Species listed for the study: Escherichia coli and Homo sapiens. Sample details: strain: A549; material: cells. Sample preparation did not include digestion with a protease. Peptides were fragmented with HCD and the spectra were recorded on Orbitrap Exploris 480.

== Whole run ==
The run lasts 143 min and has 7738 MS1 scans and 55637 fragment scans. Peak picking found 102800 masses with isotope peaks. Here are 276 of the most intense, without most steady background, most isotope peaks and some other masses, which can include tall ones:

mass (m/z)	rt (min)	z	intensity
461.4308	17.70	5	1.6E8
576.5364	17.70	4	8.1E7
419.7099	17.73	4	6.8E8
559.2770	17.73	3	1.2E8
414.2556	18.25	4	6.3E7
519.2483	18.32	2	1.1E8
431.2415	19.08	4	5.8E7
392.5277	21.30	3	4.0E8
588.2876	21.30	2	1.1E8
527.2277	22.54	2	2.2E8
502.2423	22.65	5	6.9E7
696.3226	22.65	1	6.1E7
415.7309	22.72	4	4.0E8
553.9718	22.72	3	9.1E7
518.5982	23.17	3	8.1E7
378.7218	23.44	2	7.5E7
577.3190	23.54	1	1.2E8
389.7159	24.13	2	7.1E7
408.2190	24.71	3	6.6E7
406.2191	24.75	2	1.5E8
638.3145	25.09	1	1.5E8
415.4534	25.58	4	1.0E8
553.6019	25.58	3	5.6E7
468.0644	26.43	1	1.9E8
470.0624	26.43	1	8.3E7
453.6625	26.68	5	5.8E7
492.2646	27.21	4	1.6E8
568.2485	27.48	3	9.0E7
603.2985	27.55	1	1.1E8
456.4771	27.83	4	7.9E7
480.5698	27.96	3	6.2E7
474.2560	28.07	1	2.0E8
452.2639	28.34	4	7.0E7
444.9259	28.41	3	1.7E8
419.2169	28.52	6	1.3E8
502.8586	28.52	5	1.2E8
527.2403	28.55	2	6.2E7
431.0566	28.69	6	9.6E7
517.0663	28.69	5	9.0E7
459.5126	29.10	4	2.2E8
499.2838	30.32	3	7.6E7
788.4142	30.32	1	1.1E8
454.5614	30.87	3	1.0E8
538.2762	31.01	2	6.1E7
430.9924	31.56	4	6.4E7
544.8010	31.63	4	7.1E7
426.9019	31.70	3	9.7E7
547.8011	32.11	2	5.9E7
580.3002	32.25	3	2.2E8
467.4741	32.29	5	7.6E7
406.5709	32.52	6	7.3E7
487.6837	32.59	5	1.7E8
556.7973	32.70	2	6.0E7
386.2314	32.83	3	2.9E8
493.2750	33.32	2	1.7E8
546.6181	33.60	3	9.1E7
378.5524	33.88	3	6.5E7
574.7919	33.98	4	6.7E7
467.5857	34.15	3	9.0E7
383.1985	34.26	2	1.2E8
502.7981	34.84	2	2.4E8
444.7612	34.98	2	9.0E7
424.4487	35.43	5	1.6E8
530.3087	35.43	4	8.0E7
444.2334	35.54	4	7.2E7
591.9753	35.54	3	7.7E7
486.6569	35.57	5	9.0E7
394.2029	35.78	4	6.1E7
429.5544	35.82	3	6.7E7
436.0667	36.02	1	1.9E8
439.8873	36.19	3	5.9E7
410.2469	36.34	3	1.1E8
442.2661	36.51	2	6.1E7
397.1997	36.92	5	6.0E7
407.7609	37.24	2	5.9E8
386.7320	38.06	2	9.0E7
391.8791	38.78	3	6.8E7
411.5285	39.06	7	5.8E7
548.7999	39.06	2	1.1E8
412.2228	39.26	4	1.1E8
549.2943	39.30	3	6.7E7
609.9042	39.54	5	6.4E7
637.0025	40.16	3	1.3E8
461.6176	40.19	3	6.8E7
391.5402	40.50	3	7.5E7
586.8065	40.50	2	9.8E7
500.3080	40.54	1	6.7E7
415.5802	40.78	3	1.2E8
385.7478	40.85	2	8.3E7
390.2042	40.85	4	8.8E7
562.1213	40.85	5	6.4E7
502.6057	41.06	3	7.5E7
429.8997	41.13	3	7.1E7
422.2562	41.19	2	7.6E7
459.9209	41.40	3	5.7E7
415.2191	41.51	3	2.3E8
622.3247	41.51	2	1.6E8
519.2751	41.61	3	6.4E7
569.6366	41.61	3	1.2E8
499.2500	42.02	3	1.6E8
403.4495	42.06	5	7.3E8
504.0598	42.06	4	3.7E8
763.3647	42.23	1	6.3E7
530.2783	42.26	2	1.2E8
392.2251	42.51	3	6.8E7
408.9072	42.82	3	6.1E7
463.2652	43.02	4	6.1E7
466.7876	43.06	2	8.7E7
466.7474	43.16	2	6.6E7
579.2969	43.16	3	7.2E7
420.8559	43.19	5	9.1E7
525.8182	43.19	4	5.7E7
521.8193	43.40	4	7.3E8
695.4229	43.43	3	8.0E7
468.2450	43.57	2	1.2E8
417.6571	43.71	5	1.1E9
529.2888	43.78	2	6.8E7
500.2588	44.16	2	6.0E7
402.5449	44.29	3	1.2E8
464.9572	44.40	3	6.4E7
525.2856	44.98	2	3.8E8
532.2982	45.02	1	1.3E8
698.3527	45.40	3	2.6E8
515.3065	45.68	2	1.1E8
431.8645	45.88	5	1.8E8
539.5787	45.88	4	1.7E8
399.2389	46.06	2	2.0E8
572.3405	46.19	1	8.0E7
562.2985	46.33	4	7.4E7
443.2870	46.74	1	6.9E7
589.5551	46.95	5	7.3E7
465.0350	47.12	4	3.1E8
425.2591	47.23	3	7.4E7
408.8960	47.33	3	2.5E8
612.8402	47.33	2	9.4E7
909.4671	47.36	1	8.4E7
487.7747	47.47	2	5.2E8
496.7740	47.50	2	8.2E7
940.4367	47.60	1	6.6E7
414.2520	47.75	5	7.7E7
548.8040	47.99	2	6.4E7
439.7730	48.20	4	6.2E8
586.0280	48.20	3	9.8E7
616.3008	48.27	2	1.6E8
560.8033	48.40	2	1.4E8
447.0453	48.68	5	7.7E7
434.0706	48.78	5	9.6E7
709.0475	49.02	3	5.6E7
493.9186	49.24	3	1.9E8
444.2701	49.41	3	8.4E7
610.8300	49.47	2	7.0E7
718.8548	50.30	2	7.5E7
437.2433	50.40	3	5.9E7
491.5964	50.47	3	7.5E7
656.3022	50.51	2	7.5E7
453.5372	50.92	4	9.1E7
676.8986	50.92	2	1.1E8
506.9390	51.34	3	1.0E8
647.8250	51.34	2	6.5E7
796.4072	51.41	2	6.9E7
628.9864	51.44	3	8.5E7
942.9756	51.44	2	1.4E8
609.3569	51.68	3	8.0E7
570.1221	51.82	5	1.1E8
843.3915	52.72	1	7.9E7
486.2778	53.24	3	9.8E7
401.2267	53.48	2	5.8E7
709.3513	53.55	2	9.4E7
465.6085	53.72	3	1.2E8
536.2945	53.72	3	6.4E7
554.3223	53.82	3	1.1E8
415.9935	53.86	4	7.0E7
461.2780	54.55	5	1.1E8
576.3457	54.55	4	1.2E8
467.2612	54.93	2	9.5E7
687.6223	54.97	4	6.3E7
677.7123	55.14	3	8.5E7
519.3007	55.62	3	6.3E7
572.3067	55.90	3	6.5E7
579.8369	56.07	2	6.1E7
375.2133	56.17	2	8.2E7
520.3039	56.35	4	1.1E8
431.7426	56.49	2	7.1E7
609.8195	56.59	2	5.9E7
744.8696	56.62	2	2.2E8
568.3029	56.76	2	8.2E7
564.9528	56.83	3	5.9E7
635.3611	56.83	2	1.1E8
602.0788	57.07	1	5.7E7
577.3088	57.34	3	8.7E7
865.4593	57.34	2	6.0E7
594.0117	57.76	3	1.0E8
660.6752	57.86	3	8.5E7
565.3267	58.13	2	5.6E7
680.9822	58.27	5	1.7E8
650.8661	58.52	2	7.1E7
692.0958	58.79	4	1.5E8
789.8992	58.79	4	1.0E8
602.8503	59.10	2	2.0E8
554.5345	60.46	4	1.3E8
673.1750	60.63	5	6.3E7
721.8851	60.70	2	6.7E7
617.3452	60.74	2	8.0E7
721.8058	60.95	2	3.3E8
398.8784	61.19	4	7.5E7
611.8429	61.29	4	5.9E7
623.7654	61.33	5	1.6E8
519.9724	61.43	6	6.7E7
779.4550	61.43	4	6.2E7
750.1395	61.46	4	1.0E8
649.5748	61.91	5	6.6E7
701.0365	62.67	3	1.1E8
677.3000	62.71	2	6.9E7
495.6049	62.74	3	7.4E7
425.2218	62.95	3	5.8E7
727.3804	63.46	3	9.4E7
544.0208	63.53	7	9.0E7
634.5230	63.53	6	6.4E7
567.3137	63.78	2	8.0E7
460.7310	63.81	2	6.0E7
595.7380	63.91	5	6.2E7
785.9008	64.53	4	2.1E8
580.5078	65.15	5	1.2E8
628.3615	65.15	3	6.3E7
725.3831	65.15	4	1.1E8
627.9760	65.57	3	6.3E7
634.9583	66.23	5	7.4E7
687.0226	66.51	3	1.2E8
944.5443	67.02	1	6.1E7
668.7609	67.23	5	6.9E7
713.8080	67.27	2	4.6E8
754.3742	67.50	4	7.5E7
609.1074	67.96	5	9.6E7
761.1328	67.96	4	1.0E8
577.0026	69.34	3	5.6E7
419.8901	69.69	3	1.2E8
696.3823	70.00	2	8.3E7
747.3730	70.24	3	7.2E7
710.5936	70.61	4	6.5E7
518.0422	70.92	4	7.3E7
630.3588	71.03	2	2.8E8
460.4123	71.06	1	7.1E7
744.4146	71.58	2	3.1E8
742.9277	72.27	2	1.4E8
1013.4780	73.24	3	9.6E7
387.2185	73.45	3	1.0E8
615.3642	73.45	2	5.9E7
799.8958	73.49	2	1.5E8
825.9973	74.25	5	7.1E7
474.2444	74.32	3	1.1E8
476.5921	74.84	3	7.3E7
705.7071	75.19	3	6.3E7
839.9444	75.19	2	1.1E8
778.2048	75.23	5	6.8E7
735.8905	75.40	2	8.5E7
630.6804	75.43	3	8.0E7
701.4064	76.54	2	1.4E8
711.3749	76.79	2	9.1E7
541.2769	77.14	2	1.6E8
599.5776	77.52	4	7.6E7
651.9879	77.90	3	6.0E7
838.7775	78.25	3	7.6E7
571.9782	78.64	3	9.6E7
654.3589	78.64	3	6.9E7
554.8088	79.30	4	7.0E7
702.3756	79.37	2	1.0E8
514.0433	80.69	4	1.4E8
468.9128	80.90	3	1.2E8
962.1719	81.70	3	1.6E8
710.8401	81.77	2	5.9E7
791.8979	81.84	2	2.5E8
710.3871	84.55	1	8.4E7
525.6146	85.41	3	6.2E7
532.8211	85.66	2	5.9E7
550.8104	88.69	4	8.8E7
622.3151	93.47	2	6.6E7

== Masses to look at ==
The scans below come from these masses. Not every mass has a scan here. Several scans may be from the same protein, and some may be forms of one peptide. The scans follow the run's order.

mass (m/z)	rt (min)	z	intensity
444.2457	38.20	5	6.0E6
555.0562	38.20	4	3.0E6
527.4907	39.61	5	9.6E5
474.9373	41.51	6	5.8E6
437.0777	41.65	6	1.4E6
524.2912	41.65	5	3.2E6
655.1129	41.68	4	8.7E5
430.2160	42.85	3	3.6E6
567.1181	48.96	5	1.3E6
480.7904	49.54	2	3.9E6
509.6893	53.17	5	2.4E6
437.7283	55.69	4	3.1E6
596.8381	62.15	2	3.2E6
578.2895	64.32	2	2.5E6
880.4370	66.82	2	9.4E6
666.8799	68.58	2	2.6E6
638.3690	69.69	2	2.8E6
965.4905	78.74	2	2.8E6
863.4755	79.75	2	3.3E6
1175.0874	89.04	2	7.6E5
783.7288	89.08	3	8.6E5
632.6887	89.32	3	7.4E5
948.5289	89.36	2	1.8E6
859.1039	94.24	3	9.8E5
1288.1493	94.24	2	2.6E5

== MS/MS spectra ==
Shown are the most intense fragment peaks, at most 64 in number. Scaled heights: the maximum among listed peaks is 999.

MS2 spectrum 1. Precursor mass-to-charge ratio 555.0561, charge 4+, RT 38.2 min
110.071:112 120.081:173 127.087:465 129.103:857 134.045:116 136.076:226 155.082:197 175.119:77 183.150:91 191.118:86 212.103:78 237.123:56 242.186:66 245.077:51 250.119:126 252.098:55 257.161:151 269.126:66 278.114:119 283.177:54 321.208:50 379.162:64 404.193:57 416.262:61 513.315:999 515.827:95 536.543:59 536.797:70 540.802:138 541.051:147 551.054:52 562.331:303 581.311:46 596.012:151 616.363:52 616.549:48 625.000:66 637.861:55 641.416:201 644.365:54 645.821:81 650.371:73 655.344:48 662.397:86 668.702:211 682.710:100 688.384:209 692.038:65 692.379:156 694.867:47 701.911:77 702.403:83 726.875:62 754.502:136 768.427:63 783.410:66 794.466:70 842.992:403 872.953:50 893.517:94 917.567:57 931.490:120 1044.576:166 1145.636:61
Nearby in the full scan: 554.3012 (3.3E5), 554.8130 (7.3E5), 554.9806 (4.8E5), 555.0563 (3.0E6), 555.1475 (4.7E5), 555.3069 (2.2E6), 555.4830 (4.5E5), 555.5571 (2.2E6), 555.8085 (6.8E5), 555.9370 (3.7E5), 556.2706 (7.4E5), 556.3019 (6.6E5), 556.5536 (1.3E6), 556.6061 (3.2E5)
Matched peaks:
175.119: y1 +R
416.262: y3 +IQ
513.315: y4 +P
257.161: y4++
641.416: y5 +K
321.208: y5++
754.502: y6 +L
917.567: y7 +Y
515.827: y8++ +L
637.861: y10++ +ED
701.911: y11++ +K
794.466: y13++ +GK
842.992: y14++ +P
562.331: y14+++
893.517: y15++ +T
596.012: y15+++
650.371: y16+++ +Y
688.384: y17+++ +N
540.802: y18++++ +P
155.082: b2 +GP
269.126: b3 +N
252.098: b3-NH3
127.087: a2
212.103: PN internal
242.186: LK internal
245.077: ED internal
250.119: NY-CO internal
278.114: NY internal
283.177: PGK internal
379.162: NYT internal
655.344: PGKKED internal
136.076: imm Y
541.051: y18++++ iso1
Assignment: GPNYTPGKKEDLYLKPIQR
Reliability: 99%
Source protein: Elongation factor 2 (EEF2, P13639)

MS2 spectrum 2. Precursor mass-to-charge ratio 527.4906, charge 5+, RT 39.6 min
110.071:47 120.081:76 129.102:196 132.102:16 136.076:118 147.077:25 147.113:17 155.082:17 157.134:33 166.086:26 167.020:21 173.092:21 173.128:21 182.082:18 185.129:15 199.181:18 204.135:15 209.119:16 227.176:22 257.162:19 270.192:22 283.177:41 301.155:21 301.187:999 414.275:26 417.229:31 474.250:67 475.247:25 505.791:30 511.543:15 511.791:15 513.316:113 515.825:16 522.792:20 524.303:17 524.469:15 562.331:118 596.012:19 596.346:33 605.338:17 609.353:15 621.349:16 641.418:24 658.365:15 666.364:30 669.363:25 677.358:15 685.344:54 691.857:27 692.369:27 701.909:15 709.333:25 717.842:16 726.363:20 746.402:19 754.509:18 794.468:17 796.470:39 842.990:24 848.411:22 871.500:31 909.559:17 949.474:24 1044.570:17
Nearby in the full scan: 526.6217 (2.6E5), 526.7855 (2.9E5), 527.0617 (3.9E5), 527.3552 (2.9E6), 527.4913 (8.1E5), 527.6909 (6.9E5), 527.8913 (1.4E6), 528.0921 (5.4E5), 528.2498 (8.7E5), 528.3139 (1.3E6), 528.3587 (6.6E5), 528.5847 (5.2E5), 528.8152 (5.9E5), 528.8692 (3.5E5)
Against scan 1, the neutral mass is about 416.22 Da heavier. Recurring here: that scan's y4++, y5, y8++, y11++, y13++, y14++, y14+++ and y15+++. Moved by the same mass: scan 1's b3 to 685.344 (b6 here).
Matched peaks:
513.316: y4
257.162: y4++
641.418: y5 +K
515.825: y8++ +LYL
701.909: y11++ +KED
794.468: y13++ +GK
842.990: y14++ +P
562.331: y14+++
596.012: y15+++ +T
270.192: b2 +RI
417.229: b3 +M(+15.99)
209.119: b3++
474.250: b4 +G
685.344: b6 +PN
848.411: b7 +Y
621.349: b6-CH4SO
283.177: PGK internal
136.076: imm Y
596.346: y15+++ iso1
Assignment: RIM(+15.99)GPNYTPGKKEDLYLKPIQR
Reliability: 99%
Source protein: Elongation factor 2 (EEF2, P13639)

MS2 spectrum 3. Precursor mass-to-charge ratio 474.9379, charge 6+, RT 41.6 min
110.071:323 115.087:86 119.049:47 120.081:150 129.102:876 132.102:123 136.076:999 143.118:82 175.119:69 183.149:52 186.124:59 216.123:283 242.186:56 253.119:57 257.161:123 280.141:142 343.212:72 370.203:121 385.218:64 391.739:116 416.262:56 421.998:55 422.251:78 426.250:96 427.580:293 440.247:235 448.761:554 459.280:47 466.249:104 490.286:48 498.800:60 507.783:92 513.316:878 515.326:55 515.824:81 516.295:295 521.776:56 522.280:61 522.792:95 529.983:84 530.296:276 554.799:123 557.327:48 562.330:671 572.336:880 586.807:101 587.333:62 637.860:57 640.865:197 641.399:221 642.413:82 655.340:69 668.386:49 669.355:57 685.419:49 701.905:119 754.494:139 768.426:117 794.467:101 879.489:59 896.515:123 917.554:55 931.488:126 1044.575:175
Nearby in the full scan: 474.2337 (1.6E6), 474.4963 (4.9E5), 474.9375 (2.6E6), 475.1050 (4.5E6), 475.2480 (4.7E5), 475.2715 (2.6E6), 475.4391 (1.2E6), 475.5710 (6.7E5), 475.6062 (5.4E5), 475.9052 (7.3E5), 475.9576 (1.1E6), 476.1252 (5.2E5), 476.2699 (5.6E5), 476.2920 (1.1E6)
Against scan 1, this peptide measures about 627.39 Da heavier. Shared peaks include that scan's y4++, y6, y7, y8++, y10++, y11++, y13++ and y14+++. Shifted by that mass: scan 1's b3 to 896.515 (b8 here).
Matched peaks:
175.119: y1 +R
416.262: y3 +IQ
513.316: y4 +P
257.161: y4++
754.494: y6 +LK
917.554: y7 +Y
459.280: y7++
515.824: y8++ +L
637.860: y10++ +ED
701.905: y11++ +K
794.467: y13++ +GK
529.983: y13+++
562.330: y14+++ +P
685.419: b6
343.212: b6++
391.739: b7++ +P
896.515: b8 +N
448.761: b8++
530.296: b9++ +Y
668.386: b6-NH3
879.489: b8-NH3
440.247: b8-NH3++
521.776: b9-NH3++
186.124: GK internal
242.186: LK internal
655.340: PGKKED internal
136.076: imm Y
522.280: b9-NH3++ iso1
Assignment: KVRIMGPNYTPGKKEDLYLKPIQR
Reliability: 99%
Source protein: Elongation factor 2 (EEF2, P13639)

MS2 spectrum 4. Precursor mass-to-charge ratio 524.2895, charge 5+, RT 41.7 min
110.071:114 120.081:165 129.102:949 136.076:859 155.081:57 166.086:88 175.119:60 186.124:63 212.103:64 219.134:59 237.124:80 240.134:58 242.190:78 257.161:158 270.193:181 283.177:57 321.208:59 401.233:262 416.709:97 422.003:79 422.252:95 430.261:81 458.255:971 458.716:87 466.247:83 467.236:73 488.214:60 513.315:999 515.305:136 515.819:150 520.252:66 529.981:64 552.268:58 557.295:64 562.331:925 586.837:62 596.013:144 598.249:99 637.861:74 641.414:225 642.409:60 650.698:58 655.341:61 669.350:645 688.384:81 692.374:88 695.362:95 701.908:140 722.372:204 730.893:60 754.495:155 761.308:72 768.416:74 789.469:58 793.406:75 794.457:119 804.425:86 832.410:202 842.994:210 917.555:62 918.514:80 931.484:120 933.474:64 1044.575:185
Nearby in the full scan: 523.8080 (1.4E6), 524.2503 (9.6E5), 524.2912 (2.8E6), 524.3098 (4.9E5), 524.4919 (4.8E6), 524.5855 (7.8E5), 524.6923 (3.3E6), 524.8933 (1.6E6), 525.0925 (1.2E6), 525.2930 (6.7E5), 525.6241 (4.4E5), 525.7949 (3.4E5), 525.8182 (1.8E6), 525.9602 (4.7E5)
Against scan 2, the neutral mass is about 16.01 Da lighter. The peaks in common include that scan's y4++, y5, y8++, y11++, y13++, y14++, y14+++ and y15+++. Moved by the same mass: scan 2's b3 to 401.233, b4 to 458.255, b6 to 669.350, b7 to 832.410.
Matched peaks:
175.119: y1 +R
513.315: y4 +PIQ
257.161: y4++
641.414: y5 +K
321.208: y5++
754.495: y6 +L
917.555: y7 +Y
515.819: y8++ +L
637.861: y10++ +ED
701.908: y11++ +K
794.457: y13++ +GK
529.981: y13+++
842.994: y14++ +P
562.331: y14+++
596.013: y15+++ +T
688.384: y17+++ +NY
270.193: b2 +RI
401.233: b3 +M
458.255: b4 +G
669.350: b6 +PN
832.410: b7 +Y
416.709: b7++
467.236: b8++ +T
458.716: b8-NH3++
430.261: a4
804.425: a7
155.081: GP internal
186.124: GK internal
212.103: PN internal
283.177: PGK internal
655.341: PGKKED internal
136.076: imm Y
Assignment: RIMGPNYTPGKKEDLYLKPIQR
Reliability: 99%
Source protein: Elongation factor 2 (EEF2, P13639)

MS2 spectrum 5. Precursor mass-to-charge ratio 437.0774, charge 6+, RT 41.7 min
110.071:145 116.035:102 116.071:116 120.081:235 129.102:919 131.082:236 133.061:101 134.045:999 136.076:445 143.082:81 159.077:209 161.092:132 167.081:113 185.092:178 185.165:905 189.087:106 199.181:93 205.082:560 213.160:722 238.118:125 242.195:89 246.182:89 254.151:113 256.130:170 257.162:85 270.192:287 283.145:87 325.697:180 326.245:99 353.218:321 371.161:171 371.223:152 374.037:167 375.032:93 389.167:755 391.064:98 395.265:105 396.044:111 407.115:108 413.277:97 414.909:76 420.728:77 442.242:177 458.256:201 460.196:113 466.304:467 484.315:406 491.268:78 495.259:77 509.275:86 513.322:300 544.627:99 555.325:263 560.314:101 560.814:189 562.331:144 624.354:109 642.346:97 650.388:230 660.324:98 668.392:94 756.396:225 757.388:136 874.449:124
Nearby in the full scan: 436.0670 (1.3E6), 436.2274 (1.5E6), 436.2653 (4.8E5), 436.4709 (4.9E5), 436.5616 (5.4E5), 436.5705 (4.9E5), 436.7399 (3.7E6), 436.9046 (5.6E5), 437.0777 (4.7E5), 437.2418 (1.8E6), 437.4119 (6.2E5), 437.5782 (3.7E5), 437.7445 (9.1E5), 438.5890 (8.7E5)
Same neutral mass as scan 4, at another charge and at about the same time. Recurring here: that scan's b2, b4, y4, y4++ and y14+++.
Matched peaks:
513.322: y4
257.162: y4++
562.331: y14+++
270.192: b2 +RI
458.256: b4 +MG
242.195: a2
136.076: imm Y
Assignment: RIMGPNYTPGKKEDLYLKPIQR
Reliability: 60%
Source protein: Elongation factor 2 (EEF2, P13639), if the peptide is right

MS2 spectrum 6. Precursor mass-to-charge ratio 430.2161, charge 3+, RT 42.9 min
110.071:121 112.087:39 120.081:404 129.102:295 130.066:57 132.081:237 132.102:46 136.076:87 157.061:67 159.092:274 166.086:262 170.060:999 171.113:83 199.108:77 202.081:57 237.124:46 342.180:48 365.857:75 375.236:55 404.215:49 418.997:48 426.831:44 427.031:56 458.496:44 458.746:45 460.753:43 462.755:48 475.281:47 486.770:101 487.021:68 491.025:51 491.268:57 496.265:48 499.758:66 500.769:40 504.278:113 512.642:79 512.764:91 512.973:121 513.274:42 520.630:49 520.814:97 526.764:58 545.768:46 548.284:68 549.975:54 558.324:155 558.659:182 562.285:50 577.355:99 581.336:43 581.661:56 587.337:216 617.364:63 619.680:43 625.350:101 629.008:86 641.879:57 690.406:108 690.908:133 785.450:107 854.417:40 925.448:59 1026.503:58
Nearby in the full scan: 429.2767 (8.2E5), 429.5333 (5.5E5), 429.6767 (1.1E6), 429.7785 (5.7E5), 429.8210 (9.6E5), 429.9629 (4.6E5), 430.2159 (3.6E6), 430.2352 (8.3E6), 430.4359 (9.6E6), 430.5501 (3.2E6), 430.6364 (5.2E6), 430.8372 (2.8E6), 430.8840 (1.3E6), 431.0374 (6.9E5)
Matched peaks:
166.086: y1 +F
237.124: y2 +A
545.768: y9++
199.108: b2 +PT
526.764: b9++
562.285: b10++ +A
171.113: a2
112.087: imm R-NH3
120.081: imm F
136.076: imm Y
Assignment: PTSDKGRFYAF
Reliability: 90%
Source protein: Elongation factor 2 (EEF2, P13639)

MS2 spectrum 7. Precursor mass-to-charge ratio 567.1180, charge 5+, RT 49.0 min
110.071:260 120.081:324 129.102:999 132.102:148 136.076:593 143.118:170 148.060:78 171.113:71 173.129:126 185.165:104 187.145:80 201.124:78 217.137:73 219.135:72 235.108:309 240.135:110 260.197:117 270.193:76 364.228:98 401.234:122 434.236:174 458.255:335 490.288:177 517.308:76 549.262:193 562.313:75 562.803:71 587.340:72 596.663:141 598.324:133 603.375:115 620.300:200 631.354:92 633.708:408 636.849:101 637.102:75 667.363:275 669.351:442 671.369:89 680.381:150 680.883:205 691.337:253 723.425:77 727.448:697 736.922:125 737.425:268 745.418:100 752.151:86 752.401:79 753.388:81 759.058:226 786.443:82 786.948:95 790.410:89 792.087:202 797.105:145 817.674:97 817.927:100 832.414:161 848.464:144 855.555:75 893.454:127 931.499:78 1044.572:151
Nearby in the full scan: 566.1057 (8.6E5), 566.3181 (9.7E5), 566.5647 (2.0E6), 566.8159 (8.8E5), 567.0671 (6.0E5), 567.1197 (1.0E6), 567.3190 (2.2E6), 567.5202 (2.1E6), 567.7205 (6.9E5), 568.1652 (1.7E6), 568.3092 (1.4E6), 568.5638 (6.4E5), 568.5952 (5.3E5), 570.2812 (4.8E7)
Compared with scan 4, this peptide measures about 214.14 Da heavier. Recurring here: that scan's b2, b3, b4, b6 and b7. Moved by the same mass, divided by the ion's charge: scan 4's y4 to 727.448 (y6 here), y4++ to 364.228 (y6++ here), y14+++ to 633.708 (y16+++ here).
Matched peaks:
132.102: y1 +I
517.308: y4 +QRT
727.448: y6 +PI
364.228: y6++
633.708: y16+++
270.193: b2 +RI
401.234: b3 +M
201.124: b3++
458.255: b4 +G
669.351: b6 +PN
832.414: b7 +Y
136.076: imm Y
Assignment: RIMGPNYTPGKKEDLYLKPIQRTI
Reliability: 90%
Source protein: Elongation factor 2 (EEF2, P13639)
Looks chimeric with: TTTLAFKFRHGVIVAADSRAT, 4+, precursor 566.31. Ions: y4 434.236, y5 549.262, y6 620.300, y7 691.337, y8 790.410

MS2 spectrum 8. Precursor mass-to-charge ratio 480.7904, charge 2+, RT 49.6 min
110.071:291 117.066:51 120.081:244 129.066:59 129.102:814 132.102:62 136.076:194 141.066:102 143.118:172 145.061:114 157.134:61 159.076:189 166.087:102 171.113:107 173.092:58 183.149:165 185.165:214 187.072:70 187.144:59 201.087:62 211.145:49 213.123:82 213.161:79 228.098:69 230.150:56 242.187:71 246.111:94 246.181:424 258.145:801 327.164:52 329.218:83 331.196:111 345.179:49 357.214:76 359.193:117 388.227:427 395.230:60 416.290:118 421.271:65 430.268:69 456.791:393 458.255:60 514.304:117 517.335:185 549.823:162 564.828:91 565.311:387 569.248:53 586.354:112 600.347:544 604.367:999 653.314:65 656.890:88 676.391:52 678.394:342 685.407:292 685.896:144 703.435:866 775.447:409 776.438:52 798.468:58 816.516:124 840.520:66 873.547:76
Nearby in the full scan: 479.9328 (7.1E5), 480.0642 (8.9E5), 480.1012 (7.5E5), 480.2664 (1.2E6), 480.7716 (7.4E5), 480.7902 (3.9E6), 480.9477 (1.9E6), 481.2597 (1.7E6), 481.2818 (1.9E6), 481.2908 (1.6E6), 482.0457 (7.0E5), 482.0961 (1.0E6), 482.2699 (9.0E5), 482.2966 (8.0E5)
Matched peaks:
246.181: y2 +KV
416.290: y4 +GL
517.335: y5 +T
604.367: y6 +S
703.435: y7 +V
816.516: y8 +L
873.547: y9 +G
145.061: b2 +SG
258.145: b3 +L
357.214: b4 +V
586.354: y6-H2O
117.066: a2
230.150: a3
329.218: a4
228.098: STG-H2O internal
246.111: STG internal
345.179: VSTG internal
359.193: STGL internal
Assignment: SGLVSTGLKV
Reliability: 99%
Source protein: Elongation factor 2 (EEF2, P13639)

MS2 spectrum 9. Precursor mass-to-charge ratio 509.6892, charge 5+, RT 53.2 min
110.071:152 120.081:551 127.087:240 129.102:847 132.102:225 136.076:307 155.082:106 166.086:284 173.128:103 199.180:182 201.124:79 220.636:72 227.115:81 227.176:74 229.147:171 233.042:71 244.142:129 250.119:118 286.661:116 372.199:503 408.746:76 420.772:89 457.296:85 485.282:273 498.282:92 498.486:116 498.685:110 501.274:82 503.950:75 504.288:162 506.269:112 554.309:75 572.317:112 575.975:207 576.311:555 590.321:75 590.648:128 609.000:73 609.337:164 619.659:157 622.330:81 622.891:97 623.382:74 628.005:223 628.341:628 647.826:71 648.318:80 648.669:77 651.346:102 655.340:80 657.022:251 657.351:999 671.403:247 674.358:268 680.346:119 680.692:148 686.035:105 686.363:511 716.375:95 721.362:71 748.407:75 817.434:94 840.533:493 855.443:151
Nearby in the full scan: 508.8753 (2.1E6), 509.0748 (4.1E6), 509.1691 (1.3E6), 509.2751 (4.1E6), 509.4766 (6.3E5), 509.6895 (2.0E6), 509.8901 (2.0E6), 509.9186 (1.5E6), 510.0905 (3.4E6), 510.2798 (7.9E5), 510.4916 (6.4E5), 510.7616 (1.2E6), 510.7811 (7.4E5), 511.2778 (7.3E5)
Compared with scan 1, this peptide measures about 327.21 Da heavier. The peaks in common include that scan's b2. Shifted by that mass, divided by the ion's charge: that scan's y4 to 840.533 (y7 here), y4++ to 420.772 (y7++ here), y14+++ to 671.403 (y17+++ here).
Matched peaks:
132.102: y1 +L
840.533: y7
420.772: y7++
622.891: y10++ +YLK
671.403: y17+++
498.282: y21^5
155.082: b2 +GP
227.176: y2-H2O
127.087: a2
136.076: imm Y
498.486: y21^5 iso1
498.685: y21^5 iso2
Assignment: GPNYTPGKKEDLYLKPIQRTIL
Reliability: 60%
Source protein: Elongation factor 2 (EEF2, P13639), if the peptide is right
Looks chimeric with: SRQLSSGVSEIRHTADRWRVSL, 5+, precursor 508.87. Ions: b2 244.142, b3 372.199, b4 485.282, b5 572.317, b7 716.375

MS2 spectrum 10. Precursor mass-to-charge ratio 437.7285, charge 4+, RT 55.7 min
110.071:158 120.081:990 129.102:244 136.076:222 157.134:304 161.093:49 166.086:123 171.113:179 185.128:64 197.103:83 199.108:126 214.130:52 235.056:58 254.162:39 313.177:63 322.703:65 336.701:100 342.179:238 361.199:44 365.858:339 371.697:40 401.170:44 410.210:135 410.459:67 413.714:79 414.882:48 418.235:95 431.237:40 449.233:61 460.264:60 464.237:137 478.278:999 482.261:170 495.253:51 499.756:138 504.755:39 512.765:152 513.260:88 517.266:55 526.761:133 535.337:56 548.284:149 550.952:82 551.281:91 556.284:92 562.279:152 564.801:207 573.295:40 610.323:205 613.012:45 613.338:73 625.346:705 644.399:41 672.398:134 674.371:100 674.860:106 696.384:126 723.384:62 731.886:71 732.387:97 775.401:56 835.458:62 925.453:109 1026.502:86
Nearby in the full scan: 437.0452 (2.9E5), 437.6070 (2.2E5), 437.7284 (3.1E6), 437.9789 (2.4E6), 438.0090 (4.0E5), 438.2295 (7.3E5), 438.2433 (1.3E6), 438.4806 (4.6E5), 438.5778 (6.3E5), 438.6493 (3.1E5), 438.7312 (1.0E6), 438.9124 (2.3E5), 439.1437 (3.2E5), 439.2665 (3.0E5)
Relative to scan 6, this peptide measures about 459.26 Da heavier. The peaks in common include that scan's b2, b9++, b10++ and y1. Moved by the same mass, divided by the ion's charge: scan 6's y2 to 696.384 (y6 here), y9++ to 775.401 (y13++ here).
Matched peaks:
166.086: y1 +F
478.278: y4 +GRV
625.346: y5 +F
313.177: y5++
696.384: y6 +A
610.323: y10++
674.371: y11++ +K
731.886: y12++ +D
775.401: y13++ +S
517.266: y13+++
550.952: y14+++ +T
199.108: b2 +PT
401.170: b4 +SD
371.697: b7++ +KGR
526.761: b9++ +FY
562.279: b10++ +A
495.253: b13+++ +FGR
460.264: y4-H2O
573.295: y9-NH3++
171.113: a2
214.130: GR internal
361.199: GRF internal
120.081: imm F
136.076: imm Y
551.281: y14+++ iso1
732.387: y12++ iso1
Assignment: PTSDKGRFYAFGRVF
Reliability: 99%
Source protein: Elongation factor 2 (EEF2, P13639)

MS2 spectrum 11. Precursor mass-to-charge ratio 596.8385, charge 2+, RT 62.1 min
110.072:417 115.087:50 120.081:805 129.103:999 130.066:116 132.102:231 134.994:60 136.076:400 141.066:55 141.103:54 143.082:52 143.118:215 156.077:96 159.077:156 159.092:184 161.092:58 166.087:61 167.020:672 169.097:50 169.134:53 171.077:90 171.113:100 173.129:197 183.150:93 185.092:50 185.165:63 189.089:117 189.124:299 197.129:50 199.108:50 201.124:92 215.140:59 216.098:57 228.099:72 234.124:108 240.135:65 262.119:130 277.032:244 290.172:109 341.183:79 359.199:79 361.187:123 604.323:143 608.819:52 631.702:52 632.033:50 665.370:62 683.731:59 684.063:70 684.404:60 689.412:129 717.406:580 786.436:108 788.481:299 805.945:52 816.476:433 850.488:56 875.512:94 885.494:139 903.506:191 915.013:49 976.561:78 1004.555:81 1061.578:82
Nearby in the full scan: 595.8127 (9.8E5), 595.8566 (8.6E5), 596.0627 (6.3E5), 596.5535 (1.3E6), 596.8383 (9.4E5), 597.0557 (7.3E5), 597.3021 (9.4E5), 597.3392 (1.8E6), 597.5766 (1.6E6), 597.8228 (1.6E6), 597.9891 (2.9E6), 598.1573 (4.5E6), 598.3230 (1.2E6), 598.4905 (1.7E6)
Matched peaks:
132.102: y1 +L
189.124: y2 +G
290.172: y3 +T
604.323: b6
717.406: b7 +L
816.476: b8 +V
903.506: b9 +S
1004.555: b10 +T
1061.578: b11 +G
171.113: y2-H2O
885.494: b9-H2O
689.412: a7
788.481: a8
875.512: a9
976.561: a10
120.081: imm F
Assignment: GRVFSGLVSTGL
Reliability: 95%
Source protein: Elongation factor 2 (EEF2, P13639)

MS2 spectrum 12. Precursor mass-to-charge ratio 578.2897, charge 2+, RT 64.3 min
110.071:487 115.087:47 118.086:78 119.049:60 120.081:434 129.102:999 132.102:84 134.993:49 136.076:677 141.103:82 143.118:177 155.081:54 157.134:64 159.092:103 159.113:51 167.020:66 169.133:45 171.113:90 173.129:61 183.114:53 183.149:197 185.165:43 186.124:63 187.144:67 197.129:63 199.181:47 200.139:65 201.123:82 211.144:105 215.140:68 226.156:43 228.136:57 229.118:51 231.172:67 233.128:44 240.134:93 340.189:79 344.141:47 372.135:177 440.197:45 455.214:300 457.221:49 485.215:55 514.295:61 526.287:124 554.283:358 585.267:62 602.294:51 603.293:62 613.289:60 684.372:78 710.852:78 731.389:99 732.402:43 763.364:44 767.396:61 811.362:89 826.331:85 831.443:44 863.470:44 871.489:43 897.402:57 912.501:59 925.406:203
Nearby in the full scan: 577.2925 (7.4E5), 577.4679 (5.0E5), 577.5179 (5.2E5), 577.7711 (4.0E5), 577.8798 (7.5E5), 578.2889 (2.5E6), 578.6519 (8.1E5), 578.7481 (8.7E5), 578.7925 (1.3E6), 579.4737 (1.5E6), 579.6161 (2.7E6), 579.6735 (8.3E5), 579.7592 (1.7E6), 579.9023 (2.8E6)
Matched peaks:
118.086: y1 +V
231.172: y2 +I
602.294: y6
211.144: b2 +PI
340.189: b3 +E
455.214: b4 +D
554.283: b5 +V
811.362: b8 +PCG
925.406: b9 +N
585.267: y6-NH3
183.149: a2
526.287: a5
372.135: PCGN internal
485.215: PCGNI internal
Assignment: PIEDVPCGNIV
Reliability: 99%
Source protein: Elongation factor 2 (EEF2, P13639)

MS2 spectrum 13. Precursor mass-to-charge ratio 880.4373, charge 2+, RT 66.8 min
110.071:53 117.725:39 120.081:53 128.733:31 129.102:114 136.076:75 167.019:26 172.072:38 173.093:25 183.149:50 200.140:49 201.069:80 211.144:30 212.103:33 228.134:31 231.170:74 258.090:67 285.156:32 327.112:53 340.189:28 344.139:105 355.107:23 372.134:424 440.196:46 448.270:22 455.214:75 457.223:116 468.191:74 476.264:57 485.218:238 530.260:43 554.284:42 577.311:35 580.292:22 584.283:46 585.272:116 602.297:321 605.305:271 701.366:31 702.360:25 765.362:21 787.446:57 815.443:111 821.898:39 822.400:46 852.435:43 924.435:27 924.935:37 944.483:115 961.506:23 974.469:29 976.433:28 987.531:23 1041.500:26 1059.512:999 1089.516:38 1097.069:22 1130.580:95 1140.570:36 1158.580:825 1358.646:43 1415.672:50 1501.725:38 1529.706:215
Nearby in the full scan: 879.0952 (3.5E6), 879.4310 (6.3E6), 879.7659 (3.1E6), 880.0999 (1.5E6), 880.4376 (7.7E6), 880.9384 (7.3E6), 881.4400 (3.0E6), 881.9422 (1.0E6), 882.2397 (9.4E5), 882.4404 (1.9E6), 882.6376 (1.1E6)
Compared with scan 12, this peptide measures about 604.30 Da heavier. Shared peaks include that scan's y2 and y6. Moved by the same mass: scan 12's b2 to 815.443 (b7 here), b3 to 944.483 (b8 here), b4 to 1059.512 (b9 here), b5 to 1158.580 (b10 here), b8 to 1415.672 (b13 here).
Matched peaks:
231.170: y2 +IV
602.297: y6
701.366: y7 +V
476.264: b4
605.305: b5 +E
702.360: b6 +P
815.443: b7 +I
944.483: b8 +E
1059.512: b9 +D
530.260: b9++
1158.580: b10 +V
1358.646: b12 +PC
1415.672: b13 +G
1529.706: b14 +N
765.362: b14++
821.898: b15++ +I
585.272: y6-NH3
1041.500: b9-H2O
1140.570: b10-H2O
448.270: a4
577.311: a5
787.446: a7
1130.580: a10
172.072: GN internal
183.149: PI-CO internal
200.140: NI-CO internal
201.069: PC internal
211.144: PI internal
228.134: NI internal
258.090: PCG internal
285.156: GNI internal
340.189: EPI internal
372.134: PCGN internal
455.214: PIED internal
485.218: PCGNI internal
554.284: PIEDV internal
136.076: imm Y
822.400: b15++ iso1
Assignment: GRYVEPIEDVPCGNIV
Reliability: 99%
Source protein: Elongation factor 2 (EEF2, P13639)

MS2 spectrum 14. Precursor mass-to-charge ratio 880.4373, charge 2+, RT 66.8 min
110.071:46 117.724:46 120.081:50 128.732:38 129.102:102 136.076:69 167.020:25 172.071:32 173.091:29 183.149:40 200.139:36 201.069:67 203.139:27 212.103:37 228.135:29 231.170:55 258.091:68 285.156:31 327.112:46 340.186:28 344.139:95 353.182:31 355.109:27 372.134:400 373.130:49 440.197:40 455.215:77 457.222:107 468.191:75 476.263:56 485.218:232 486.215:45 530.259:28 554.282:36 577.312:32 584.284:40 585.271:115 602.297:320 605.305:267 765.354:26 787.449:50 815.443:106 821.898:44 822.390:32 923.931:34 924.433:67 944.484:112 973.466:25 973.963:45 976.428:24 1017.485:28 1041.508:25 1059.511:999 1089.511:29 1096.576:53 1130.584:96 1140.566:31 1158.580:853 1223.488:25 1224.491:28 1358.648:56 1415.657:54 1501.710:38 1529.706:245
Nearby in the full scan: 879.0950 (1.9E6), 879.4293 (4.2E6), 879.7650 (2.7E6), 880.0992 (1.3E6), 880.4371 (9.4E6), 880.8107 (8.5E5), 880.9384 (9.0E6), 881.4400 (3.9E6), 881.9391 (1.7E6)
Same precursor as scan 13 and at about the same time. Recurring here: scan 13's b10, b12, b13, b14, b14++, b15++, y2 and y6.
Matched peaks:
231.170: y2 +IV
602.297: y6
476.263: b4
605.305: b5 +E
815.443: b7 +PI
944.484: b8 +E
1059.511: b9 +D
530.259: b9++
1158.580: b10 +V
1358.648: b12 +PC
1415.657: b13 +G
1529.706: b14 +N
765.354: b14++
821.898: b15++ +I
585.271: y6-NH3
1041.508: b9-H2O
1140.566: b10-H2O
577.312: a5
787.449: a7
1130.584: a10
1501.710: a14
172.071: GN internal
200.139: NI-CO internal
201.069: PC internal
228.135: NI internal
258.091: PCG internal
285.156: GNI internal
340.186: EPI internal
372.134: PCGN internal
455.215: PIED internal
485.218: PCGNI internal
554.282: PIEDV internal
136.076: imm Y
Assignment: GRYVEPIEDVPCGNIV
Reliability: 99%
Source protein: Elongation factor 2 (EEF2, P13639)

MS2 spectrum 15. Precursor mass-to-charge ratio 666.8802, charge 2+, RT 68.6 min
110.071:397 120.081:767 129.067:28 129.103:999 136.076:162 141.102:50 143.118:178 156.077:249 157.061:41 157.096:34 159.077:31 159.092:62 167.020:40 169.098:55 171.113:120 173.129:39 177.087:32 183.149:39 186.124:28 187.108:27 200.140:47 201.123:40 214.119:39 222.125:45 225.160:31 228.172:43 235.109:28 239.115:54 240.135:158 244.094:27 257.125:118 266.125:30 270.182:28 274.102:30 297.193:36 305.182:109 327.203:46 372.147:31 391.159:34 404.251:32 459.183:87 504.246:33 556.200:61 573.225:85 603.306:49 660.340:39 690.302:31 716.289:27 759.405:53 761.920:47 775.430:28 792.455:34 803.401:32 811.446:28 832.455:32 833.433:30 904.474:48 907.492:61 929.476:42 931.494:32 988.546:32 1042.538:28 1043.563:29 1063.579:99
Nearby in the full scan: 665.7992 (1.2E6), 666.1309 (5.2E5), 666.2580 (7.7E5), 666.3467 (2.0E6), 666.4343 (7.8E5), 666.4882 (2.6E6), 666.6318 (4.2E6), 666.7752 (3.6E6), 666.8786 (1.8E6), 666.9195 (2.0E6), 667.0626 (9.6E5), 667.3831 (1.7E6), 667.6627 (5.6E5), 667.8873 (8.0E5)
Matched peaks:
177.087: y2 +TG
305.182: y3 +K
404.251: y4 +V
792.455: y7 +QFL
907.492: y8 +D
1063.579: y10 +GV
171.113: b2 +GL
270.182: b3 +V
327.203: b4 +G
159.077: y2-H2O
775.430: y7-NH3
988.546: y9-H2O
143.118: a2
391.159: DQF internal
504.246: DQFL internal
120.081: imm F
Assignment: GLVGVDQFLVKTG
Reliability: 99%
Source protein: Elongation factor 2 (EEF2, P13639)

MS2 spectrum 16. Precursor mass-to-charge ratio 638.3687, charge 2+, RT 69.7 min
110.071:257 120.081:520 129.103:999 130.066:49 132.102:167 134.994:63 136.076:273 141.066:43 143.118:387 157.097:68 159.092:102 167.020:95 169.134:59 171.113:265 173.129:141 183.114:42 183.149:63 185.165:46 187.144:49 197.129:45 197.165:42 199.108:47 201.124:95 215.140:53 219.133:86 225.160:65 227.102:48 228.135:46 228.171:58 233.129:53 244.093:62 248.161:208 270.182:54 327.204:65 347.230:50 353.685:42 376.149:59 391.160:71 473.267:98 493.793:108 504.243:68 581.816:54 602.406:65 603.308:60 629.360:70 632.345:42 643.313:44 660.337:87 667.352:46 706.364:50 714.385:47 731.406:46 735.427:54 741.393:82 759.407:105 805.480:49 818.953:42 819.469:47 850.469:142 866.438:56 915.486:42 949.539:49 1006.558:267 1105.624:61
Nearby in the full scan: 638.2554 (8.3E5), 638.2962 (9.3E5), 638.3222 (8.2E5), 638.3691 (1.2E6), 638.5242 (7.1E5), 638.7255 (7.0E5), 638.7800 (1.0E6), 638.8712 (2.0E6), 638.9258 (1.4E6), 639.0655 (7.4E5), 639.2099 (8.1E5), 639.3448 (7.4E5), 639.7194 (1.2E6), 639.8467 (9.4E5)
Relative to scan 15, the neutral mass is about 57.02 Da lighter. Recurring here: that scan's b2, b3 and b4. Shifted by that mass: scan 15's y3 to 248.161 (y2 here), y4 to 347.230 (y3 here), y8 to 850.469 (y7 here), y10 to 1006.558 (y9 here).
Matched peaks:
248.161: y2 +KT
347.230: y3 +V
850.469: y7
949.539: y8 +V
1006.558: y9 +G
1105.624: y10 +V
171.113: b2 +GL
270.182: b3 +V
327.204: b4 +G
143.118: a2
629.360: precursor-H2O++
391.160: DQF internal
504.243: DQFL internal
120.081: imm F
Assignment: GLVGVDQFLVKT
Reliability: 99%
Source protein: Elongation factor 2 (EEF2, P13639)

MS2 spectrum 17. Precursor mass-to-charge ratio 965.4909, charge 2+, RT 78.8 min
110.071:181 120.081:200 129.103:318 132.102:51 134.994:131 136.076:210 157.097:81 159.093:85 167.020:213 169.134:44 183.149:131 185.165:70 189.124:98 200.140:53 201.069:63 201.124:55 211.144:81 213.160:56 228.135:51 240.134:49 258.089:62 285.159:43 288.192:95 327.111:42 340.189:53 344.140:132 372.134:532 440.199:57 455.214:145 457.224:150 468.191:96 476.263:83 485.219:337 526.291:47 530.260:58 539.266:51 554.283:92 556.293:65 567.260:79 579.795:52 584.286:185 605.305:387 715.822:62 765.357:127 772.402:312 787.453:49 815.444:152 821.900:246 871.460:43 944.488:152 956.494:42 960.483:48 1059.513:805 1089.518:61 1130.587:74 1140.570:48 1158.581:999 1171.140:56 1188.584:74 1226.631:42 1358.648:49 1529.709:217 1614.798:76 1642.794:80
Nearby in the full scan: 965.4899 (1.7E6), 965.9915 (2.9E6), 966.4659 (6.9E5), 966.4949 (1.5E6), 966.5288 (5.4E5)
Against scan 13, this peptide measures about 170.11 Da heavier. Shared peaks include scan 13's b8, b9, b9++, b10, b12, b14, b14++ and b15++. Shifted by that mass: scan 13's y6 to 772.402 (y8 here).
Matched peaks:
132.102: y1 +L
189.124: y2 +G
288.192: y3 +V
772.402: y8
476.263: b4
605.305: b5 +E
815.444: b7 +PI
944.488: b8 +E
1059.513: b9 +D
530.260: b9++
1158.581: b10 +V
579.795: b10++
1358.648: b12 +PC
1529.709: b14 +GN
765.357: b14++
1642.794: b15 +I
821.900: b15++
1140.570: b10-H2O
787.453: a7
1130.587: a10
1614.798: a15
956.494: precursor-H2O++
129.103: VG-CO internal
157.097: VG internal
183.149: PI-CO internal
185.165: IV-CO internal
200.140: NI-CO internal
201.069: PC internal
211.144: PI internal
213.160: IV internal
228.135: NI internal
258.089: PCG internal
285.159: GNI internal
340.189: EPI internal
372.134: PCGN internal
455.214: PIED internal
485.219: PCGNI internal
554.283: PIEDV internal
584.286: PCGNIV internal
136.076: imm Y
Assignment: GRYVEPIEDVPCGNIVGL
Reliability: 99%
Source protein: Elongation factor 2 (EEF2, P13639)

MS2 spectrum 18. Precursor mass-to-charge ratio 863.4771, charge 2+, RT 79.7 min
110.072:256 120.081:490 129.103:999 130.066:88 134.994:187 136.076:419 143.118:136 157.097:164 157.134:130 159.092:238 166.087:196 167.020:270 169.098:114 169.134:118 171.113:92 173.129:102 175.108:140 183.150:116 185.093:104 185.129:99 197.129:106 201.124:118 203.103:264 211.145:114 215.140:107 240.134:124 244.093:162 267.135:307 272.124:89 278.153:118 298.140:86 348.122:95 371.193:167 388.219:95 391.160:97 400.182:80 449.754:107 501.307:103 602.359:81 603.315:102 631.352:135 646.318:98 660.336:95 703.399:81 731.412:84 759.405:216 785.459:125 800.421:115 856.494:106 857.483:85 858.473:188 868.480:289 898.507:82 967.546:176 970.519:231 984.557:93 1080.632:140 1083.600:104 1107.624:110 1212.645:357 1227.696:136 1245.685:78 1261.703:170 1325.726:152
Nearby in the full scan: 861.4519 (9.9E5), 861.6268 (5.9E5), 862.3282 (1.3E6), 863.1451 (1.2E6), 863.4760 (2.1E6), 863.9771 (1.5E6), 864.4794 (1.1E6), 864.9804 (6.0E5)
Matched peaks:
166.087: y1 +F
267.135: y2 +T
868.480: y8
967.546: y9 +V
1080.632: y10 +L
1227.696: y11 +F
157.097: b2 +VG
371.193: b4 +VD
646.318: b6 +QF
759.405: b7 +L
858.473: b8 +V
1245.685: b12
129.103: a2
731.412: a7
272.124: GVD internal
388.219: KTGT internal
391.160: DQF internal
400.182: GVDQ internal
120.081: imm F
Assignment: VGVDQFLVKTGTITTF
Reliability: 99%
Source protein: Elongation factor 2 (EEF2, P13639)

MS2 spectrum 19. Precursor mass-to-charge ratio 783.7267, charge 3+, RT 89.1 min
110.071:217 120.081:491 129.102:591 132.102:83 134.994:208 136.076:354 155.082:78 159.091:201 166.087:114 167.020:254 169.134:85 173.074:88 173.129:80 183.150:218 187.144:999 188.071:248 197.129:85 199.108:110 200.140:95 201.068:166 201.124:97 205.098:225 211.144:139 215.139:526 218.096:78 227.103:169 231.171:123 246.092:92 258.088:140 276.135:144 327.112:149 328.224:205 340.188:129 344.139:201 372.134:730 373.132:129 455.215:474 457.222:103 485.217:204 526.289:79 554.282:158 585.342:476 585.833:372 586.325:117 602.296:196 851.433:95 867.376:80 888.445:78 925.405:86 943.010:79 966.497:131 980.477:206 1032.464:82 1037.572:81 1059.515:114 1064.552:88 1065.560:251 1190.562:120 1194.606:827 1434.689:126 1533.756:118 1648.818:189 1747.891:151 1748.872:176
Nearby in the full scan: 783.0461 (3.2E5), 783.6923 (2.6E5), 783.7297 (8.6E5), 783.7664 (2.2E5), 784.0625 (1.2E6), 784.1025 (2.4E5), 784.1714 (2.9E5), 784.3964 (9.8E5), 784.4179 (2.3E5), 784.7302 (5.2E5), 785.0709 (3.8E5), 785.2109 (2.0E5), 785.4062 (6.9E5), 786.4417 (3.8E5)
Compared with scan 13, this peptide measures about 589.30 Da heavier. Shared peaks include scan 13's y2 and y6. Shifted by that mass: that scan's b4 to 1065.560 (b9 here), b5 to 1194.606 (b10 here), b9 to 1648.818 (b14 here), b10 to 1747.891 (b15 here).
Matched peaks:
231.171: y2 +IV
602.296: y6
215.139: b2 +TI
328.224: b3 +L
966.497: b8
1065.560: b9 +V
1194.606: b10 +E
1648.818: b14
1747.891: b15 +V
1059.515: y19-NH3++
197.129: b2-H2O
187.144: a2
1037.572: a9
340.188: EPI internal
372.134: PCGN internal
455.215: PIED internal
485.217: PCGNI internal
554.282: PIEDV internal
136.076: imm Y
Assignment: TILMMGRYVEPIEDVPCGNIV
Reliability: 90%
Source protein: Elongation factor 2 (EEF2, P13639)

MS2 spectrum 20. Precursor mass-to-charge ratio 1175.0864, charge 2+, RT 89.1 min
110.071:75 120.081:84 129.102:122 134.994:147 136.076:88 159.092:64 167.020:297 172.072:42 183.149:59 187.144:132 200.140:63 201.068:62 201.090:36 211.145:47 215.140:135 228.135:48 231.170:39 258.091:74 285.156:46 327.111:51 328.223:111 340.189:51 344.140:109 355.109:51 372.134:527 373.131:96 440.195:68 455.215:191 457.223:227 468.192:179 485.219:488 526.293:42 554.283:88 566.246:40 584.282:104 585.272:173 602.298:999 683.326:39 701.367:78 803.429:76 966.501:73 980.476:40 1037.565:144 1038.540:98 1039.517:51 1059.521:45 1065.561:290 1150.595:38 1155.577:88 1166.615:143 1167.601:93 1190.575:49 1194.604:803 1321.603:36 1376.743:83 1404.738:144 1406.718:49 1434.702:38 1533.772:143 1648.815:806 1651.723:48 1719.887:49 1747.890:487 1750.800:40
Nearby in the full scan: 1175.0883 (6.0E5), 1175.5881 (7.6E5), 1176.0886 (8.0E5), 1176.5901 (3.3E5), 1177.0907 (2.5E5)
Same neutral mass as scan 19, in a different charge state and at about the same time. Shared peaks include scan 19's b3, b8, b9, b10, b14, b15, y2 and y6.
Matched peaks:
231.170: y2 +IV
602.298: y6
701.367: y7 +V
1155.577: y11
215.140: b2 +TI
328.223: b3 +L
803.429: b7
966.501: b8 +Y
1065.561: b9 +V
1194.604: b10 +E
1404.738: b12 +PI
1533.772: b13 +E
1648.815: b14 +D
1747.890: b15 +V
585.272: y6-NH3
1059.521: y19-NH3++
187.144: a2
1037.565: a9
1166.615: a10
1376.743: a12
1719.887: a15
172.072: GN internal
183.149: PI-CO internal
200.140: NI-CO internal
201.068: PC internal
211.145: PI internal
228.135: NI internal
258.091: PCG internal
285.156: GNI internal
340.189: EPI internal
372.134: PCGN internal
455.215: PIED internal
485.219: PCGNI internal
554.283: PIEDV internal
136.076: imm Y
Assignment: TILMMGRYVEPIEDVPCGNIV
Reliability: 99%
Source protein: Elongation factor 2 (EEF2, P13639)

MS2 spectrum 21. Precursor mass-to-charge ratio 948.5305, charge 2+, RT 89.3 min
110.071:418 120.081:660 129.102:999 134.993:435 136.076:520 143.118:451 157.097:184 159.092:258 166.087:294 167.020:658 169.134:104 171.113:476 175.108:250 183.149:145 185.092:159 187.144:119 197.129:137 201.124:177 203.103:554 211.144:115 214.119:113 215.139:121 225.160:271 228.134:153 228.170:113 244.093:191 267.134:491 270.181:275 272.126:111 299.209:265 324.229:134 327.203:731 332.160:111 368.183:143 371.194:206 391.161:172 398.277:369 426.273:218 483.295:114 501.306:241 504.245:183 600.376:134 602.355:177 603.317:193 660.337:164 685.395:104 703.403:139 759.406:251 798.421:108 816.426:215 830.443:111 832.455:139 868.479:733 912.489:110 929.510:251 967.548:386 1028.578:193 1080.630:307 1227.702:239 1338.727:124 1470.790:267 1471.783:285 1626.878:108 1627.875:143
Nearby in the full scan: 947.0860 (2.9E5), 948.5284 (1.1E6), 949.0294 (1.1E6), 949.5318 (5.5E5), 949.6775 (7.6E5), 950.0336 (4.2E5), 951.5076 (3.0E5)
Relative to scan 18, the neutral mass is about 170.11 Da heavier. Shared peaks include that scan's y1, y2, y8, y9, y10 and y11. Moved by the same mass: scan 18's b2 to 327.203 (b4 here), b6 to 816.426 (b8 here), b7 to 929.510 (b9 here), b8 to 1028.578 (b10 here).
Matched peaks:
166.087: y1 +F
267.134: y2 +T
368.183: y3 +T
868.479: y8
967.548: y9 +V
1080.630: y10 +L
1227.702: y11 +F
1470.790: y13 +DQ
1626.878: y15 +GV
171.113: b2 +GL
270.181: b3 +V
327.203: b4 +G
426.273: b5 +V
816.426: b8 +DQF
929.510: b9 +L
1028.578: b10 +V
1338.727: y12-NH3
798.421: b8-H2O
912.489: b9-NH3
143.118: a2
299.209: a4
398.277: a5
129.102: VG-CO internal
157.097: VG internal
175.108: TT-CO internal
185.092: TT-H2O internal
187.144: TI-CO internal
197.129: TI-H2O internal
203.103: TT internal
215.139: TI internal
228.170: VK internal
244.093: DQ internal
272.126: GVD internal
371.194: VGVD internal
391.161: DQF internal
504.245: DQFL internal
120.081: imm F
1471.783: y13 iso1
1627.875: y15 iso1
Assignment: GLVGVDQFLVKTGTITTF
Reliability: 99%
Source protein: Elongation factor 2 (EEF2, P13639)

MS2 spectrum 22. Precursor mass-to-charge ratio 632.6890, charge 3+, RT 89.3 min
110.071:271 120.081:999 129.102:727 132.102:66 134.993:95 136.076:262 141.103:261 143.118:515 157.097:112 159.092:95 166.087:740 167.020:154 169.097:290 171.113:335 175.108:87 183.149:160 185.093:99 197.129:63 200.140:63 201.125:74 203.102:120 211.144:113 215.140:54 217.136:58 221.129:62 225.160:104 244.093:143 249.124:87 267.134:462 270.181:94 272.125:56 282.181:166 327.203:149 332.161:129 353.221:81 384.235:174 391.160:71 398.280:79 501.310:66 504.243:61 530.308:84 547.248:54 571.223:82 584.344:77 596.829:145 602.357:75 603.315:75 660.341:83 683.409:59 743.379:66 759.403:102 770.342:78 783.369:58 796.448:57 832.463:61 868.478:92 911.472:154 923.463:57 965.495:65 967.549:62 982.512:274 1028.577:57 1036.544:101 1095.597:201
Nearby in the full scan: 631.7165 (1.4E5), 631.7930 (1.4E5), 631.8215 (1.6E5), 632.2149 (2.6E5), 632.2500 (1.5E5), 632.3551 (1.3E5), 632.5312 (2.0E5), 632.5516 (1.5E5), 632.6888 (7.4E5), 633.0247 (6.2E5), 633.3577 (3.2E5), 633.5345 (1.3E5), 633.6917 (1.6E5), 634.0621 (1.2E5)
Same neutral mass as scan 21, at another charge and at about the same time. Shared peaks include that scan's b2, b3, b4, b10, y1, y2, y8 and y9.
Matched peaks:
166.087: y1 +F
267.134: y2 +T
868.478: y8
967.549: y9 +V
171.113: b2 +GL
270.181: b3 +V
327.203: b4 +G
1028.577: b10
249.124: y2-H2O
143.118: a2
272.125: GVD internal
391.160: DQF internal
504.243: DQFL internal
120.081: imm F
Assignment: GLVGVDQFLVKTGTITTF
Reliability: 90%
Source protein: Elongation factor 2 (EEF2, P13639)

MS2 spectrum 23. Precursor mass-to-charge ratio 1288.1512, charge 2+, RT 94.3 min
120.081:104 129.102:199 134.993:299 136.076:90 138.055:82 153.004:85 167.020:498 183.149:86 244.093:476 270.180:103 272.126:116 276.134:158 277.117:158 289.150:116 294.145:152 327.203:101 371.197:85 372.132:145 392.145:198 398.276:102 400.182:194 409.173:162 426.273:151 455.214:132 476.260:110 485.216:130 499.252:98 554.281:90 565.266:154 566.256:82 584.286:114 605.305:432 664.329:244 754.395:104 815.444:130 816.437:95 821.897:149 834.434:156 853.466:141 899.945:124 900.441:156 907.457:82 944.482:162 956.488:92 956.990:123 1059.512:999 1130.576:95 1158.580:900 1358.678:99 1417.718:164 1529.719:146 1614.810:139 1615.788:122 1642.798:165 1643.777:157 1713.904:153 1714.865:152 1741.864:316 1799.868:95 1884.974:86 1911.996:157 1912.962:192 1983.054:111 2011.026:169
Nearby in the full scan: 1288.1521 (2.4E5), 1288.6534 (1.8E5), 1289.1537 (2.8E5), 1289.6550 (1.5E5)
Compared with scan 17, the neutral mass is about 645.32 Da heavier. The peaks in common include that scan's b5, b7, b8, b9, b10, b14, b15 and b15++. Shifted by that mass: that scan's y2 to 834.434 (y8 here), y8 to 1417.718 (y14 here).
Matched peaks:
294.145: y2 +QF
409.173: y3 +D
565.266: y5 +GV
664.329: y6 +V
834.434: y8 +GL
1417.718: y14
476.260: b4
605.305: b5 +E
815.444: b7 +PI
944.482: b8 +E
1059.512: b9 +D
1158.580: b10 +V
1529.719: b14
1642.798: b15 +I
821.897: b15++
1741.864: b16 +V
899.945: b17++ +G
1911.996: b18 +L
956.488: b18++
2011.026: b19 +V
276.134: y2-H2O
277.117: y2-NH3
392.145: y3-NH3
816.437: y8-H2O
1614.810: y16-NH3
244.093: DQ internal
270.180: IVG internal
272.126: GVD internal
327.203: NIV internal
372.132: PCGN internal
400.182: GVDQ internal
455.214: PIED internal
485.216: PCGNI internal
554.281: PIEDV internal
584.286: PCGNIV internal
120.081: imm F
136.076: imm Y
900.441: b17++ iso1
956.990: b18++ iso1
Assignment: GRYVEPIEDVPCGNIVGLVGVDQF
Reliability: 99%
Source protein: Elongation factor 2 (EEF2, P13639)

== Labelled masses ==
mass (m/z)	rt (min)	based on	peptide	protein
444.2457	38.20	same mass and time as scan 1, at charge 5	GPNYTPGKKEDLYLKPIQR	EEF2
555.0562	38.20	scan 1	GPNYTPGKKEDLYLKPIQR	EEF2
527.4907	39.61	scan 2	RIM(+15.99)GPNYTPGKKEDLYLKPIQR	EEF2
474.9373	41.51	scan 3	KVRIMGPNYTPGKKEDLYLKPIQR	EEF2
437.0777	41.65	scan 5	RIMGPNYTPGKKEDLYLKPIQR (uncertain)	EEF2, if the peptide is right
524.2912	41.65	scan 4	RIMGPNYTPGKKEDLYLKPIQR	EEF2
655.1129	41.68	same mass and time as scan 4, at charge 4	RIMGPNYTPGKKEDLYLKPIQR	EEF2
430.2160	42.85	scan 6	PTSDKGRFYAF	EEF2
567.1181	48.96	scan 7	RIMGPNYTPGKKEDLYLKPIQRTI	EEF2
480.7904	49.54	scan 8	SGLVSTGLKV	EEF2
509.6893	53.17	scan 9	GPNYTPGKKEDLYLKPIQRTIL (uncertain)	EEF2, if the peptide is right
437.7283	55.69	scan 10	PTSDKGRFYAFGRVF	EEF2
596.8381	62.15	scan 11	GRVFSGLVSTGL	EEF2
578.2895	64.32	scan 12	PIEDVPCGNIV	EEF2
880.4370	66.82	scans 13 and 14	GRYVEPIEDVPCGNIV	EEF2
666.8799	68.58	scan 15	GLVGVDQFLVKTG	EEF2
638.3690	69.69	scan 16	GLVGVDQFLVKT	EEF2
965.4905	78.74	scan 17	GRYVEPIEDVPCGNIVGL	EEF2
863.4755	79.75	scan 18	VGVDQFLVKTGTITTF	EEF2
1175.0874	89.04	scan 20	TILMMGRYVEPIEDVPCGNIV	EEF2
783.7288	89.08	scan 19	TILMMGRYVEPIEDVPCGNIV	EEF2
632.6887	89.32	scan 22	GLVGVDQFLVKTGTITTF	EEF2
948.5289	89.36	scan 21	GLVGVDQFLVKTGTITTF	EEF2
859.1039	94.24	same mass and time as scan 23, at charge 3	GRYVEPIEDVPCGNIVGLVGVDQF	EEF2
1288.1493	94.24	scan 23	GRYVEPIEDVPCGNIVGLVGVDQF	EEF2

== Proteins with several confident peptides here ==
- Scans 1, 2, 3, 4, 6, 7, 8, 10, 11, 12, 13, 14, 15, 16, 17, 18, 19, 20, 21, 22 and 23: 17 peptides of Elongation factor 2 (EEF2, P13639). These scans cover residues 403-488 of its 858 residues. Scans 5 and 9 may belong here too.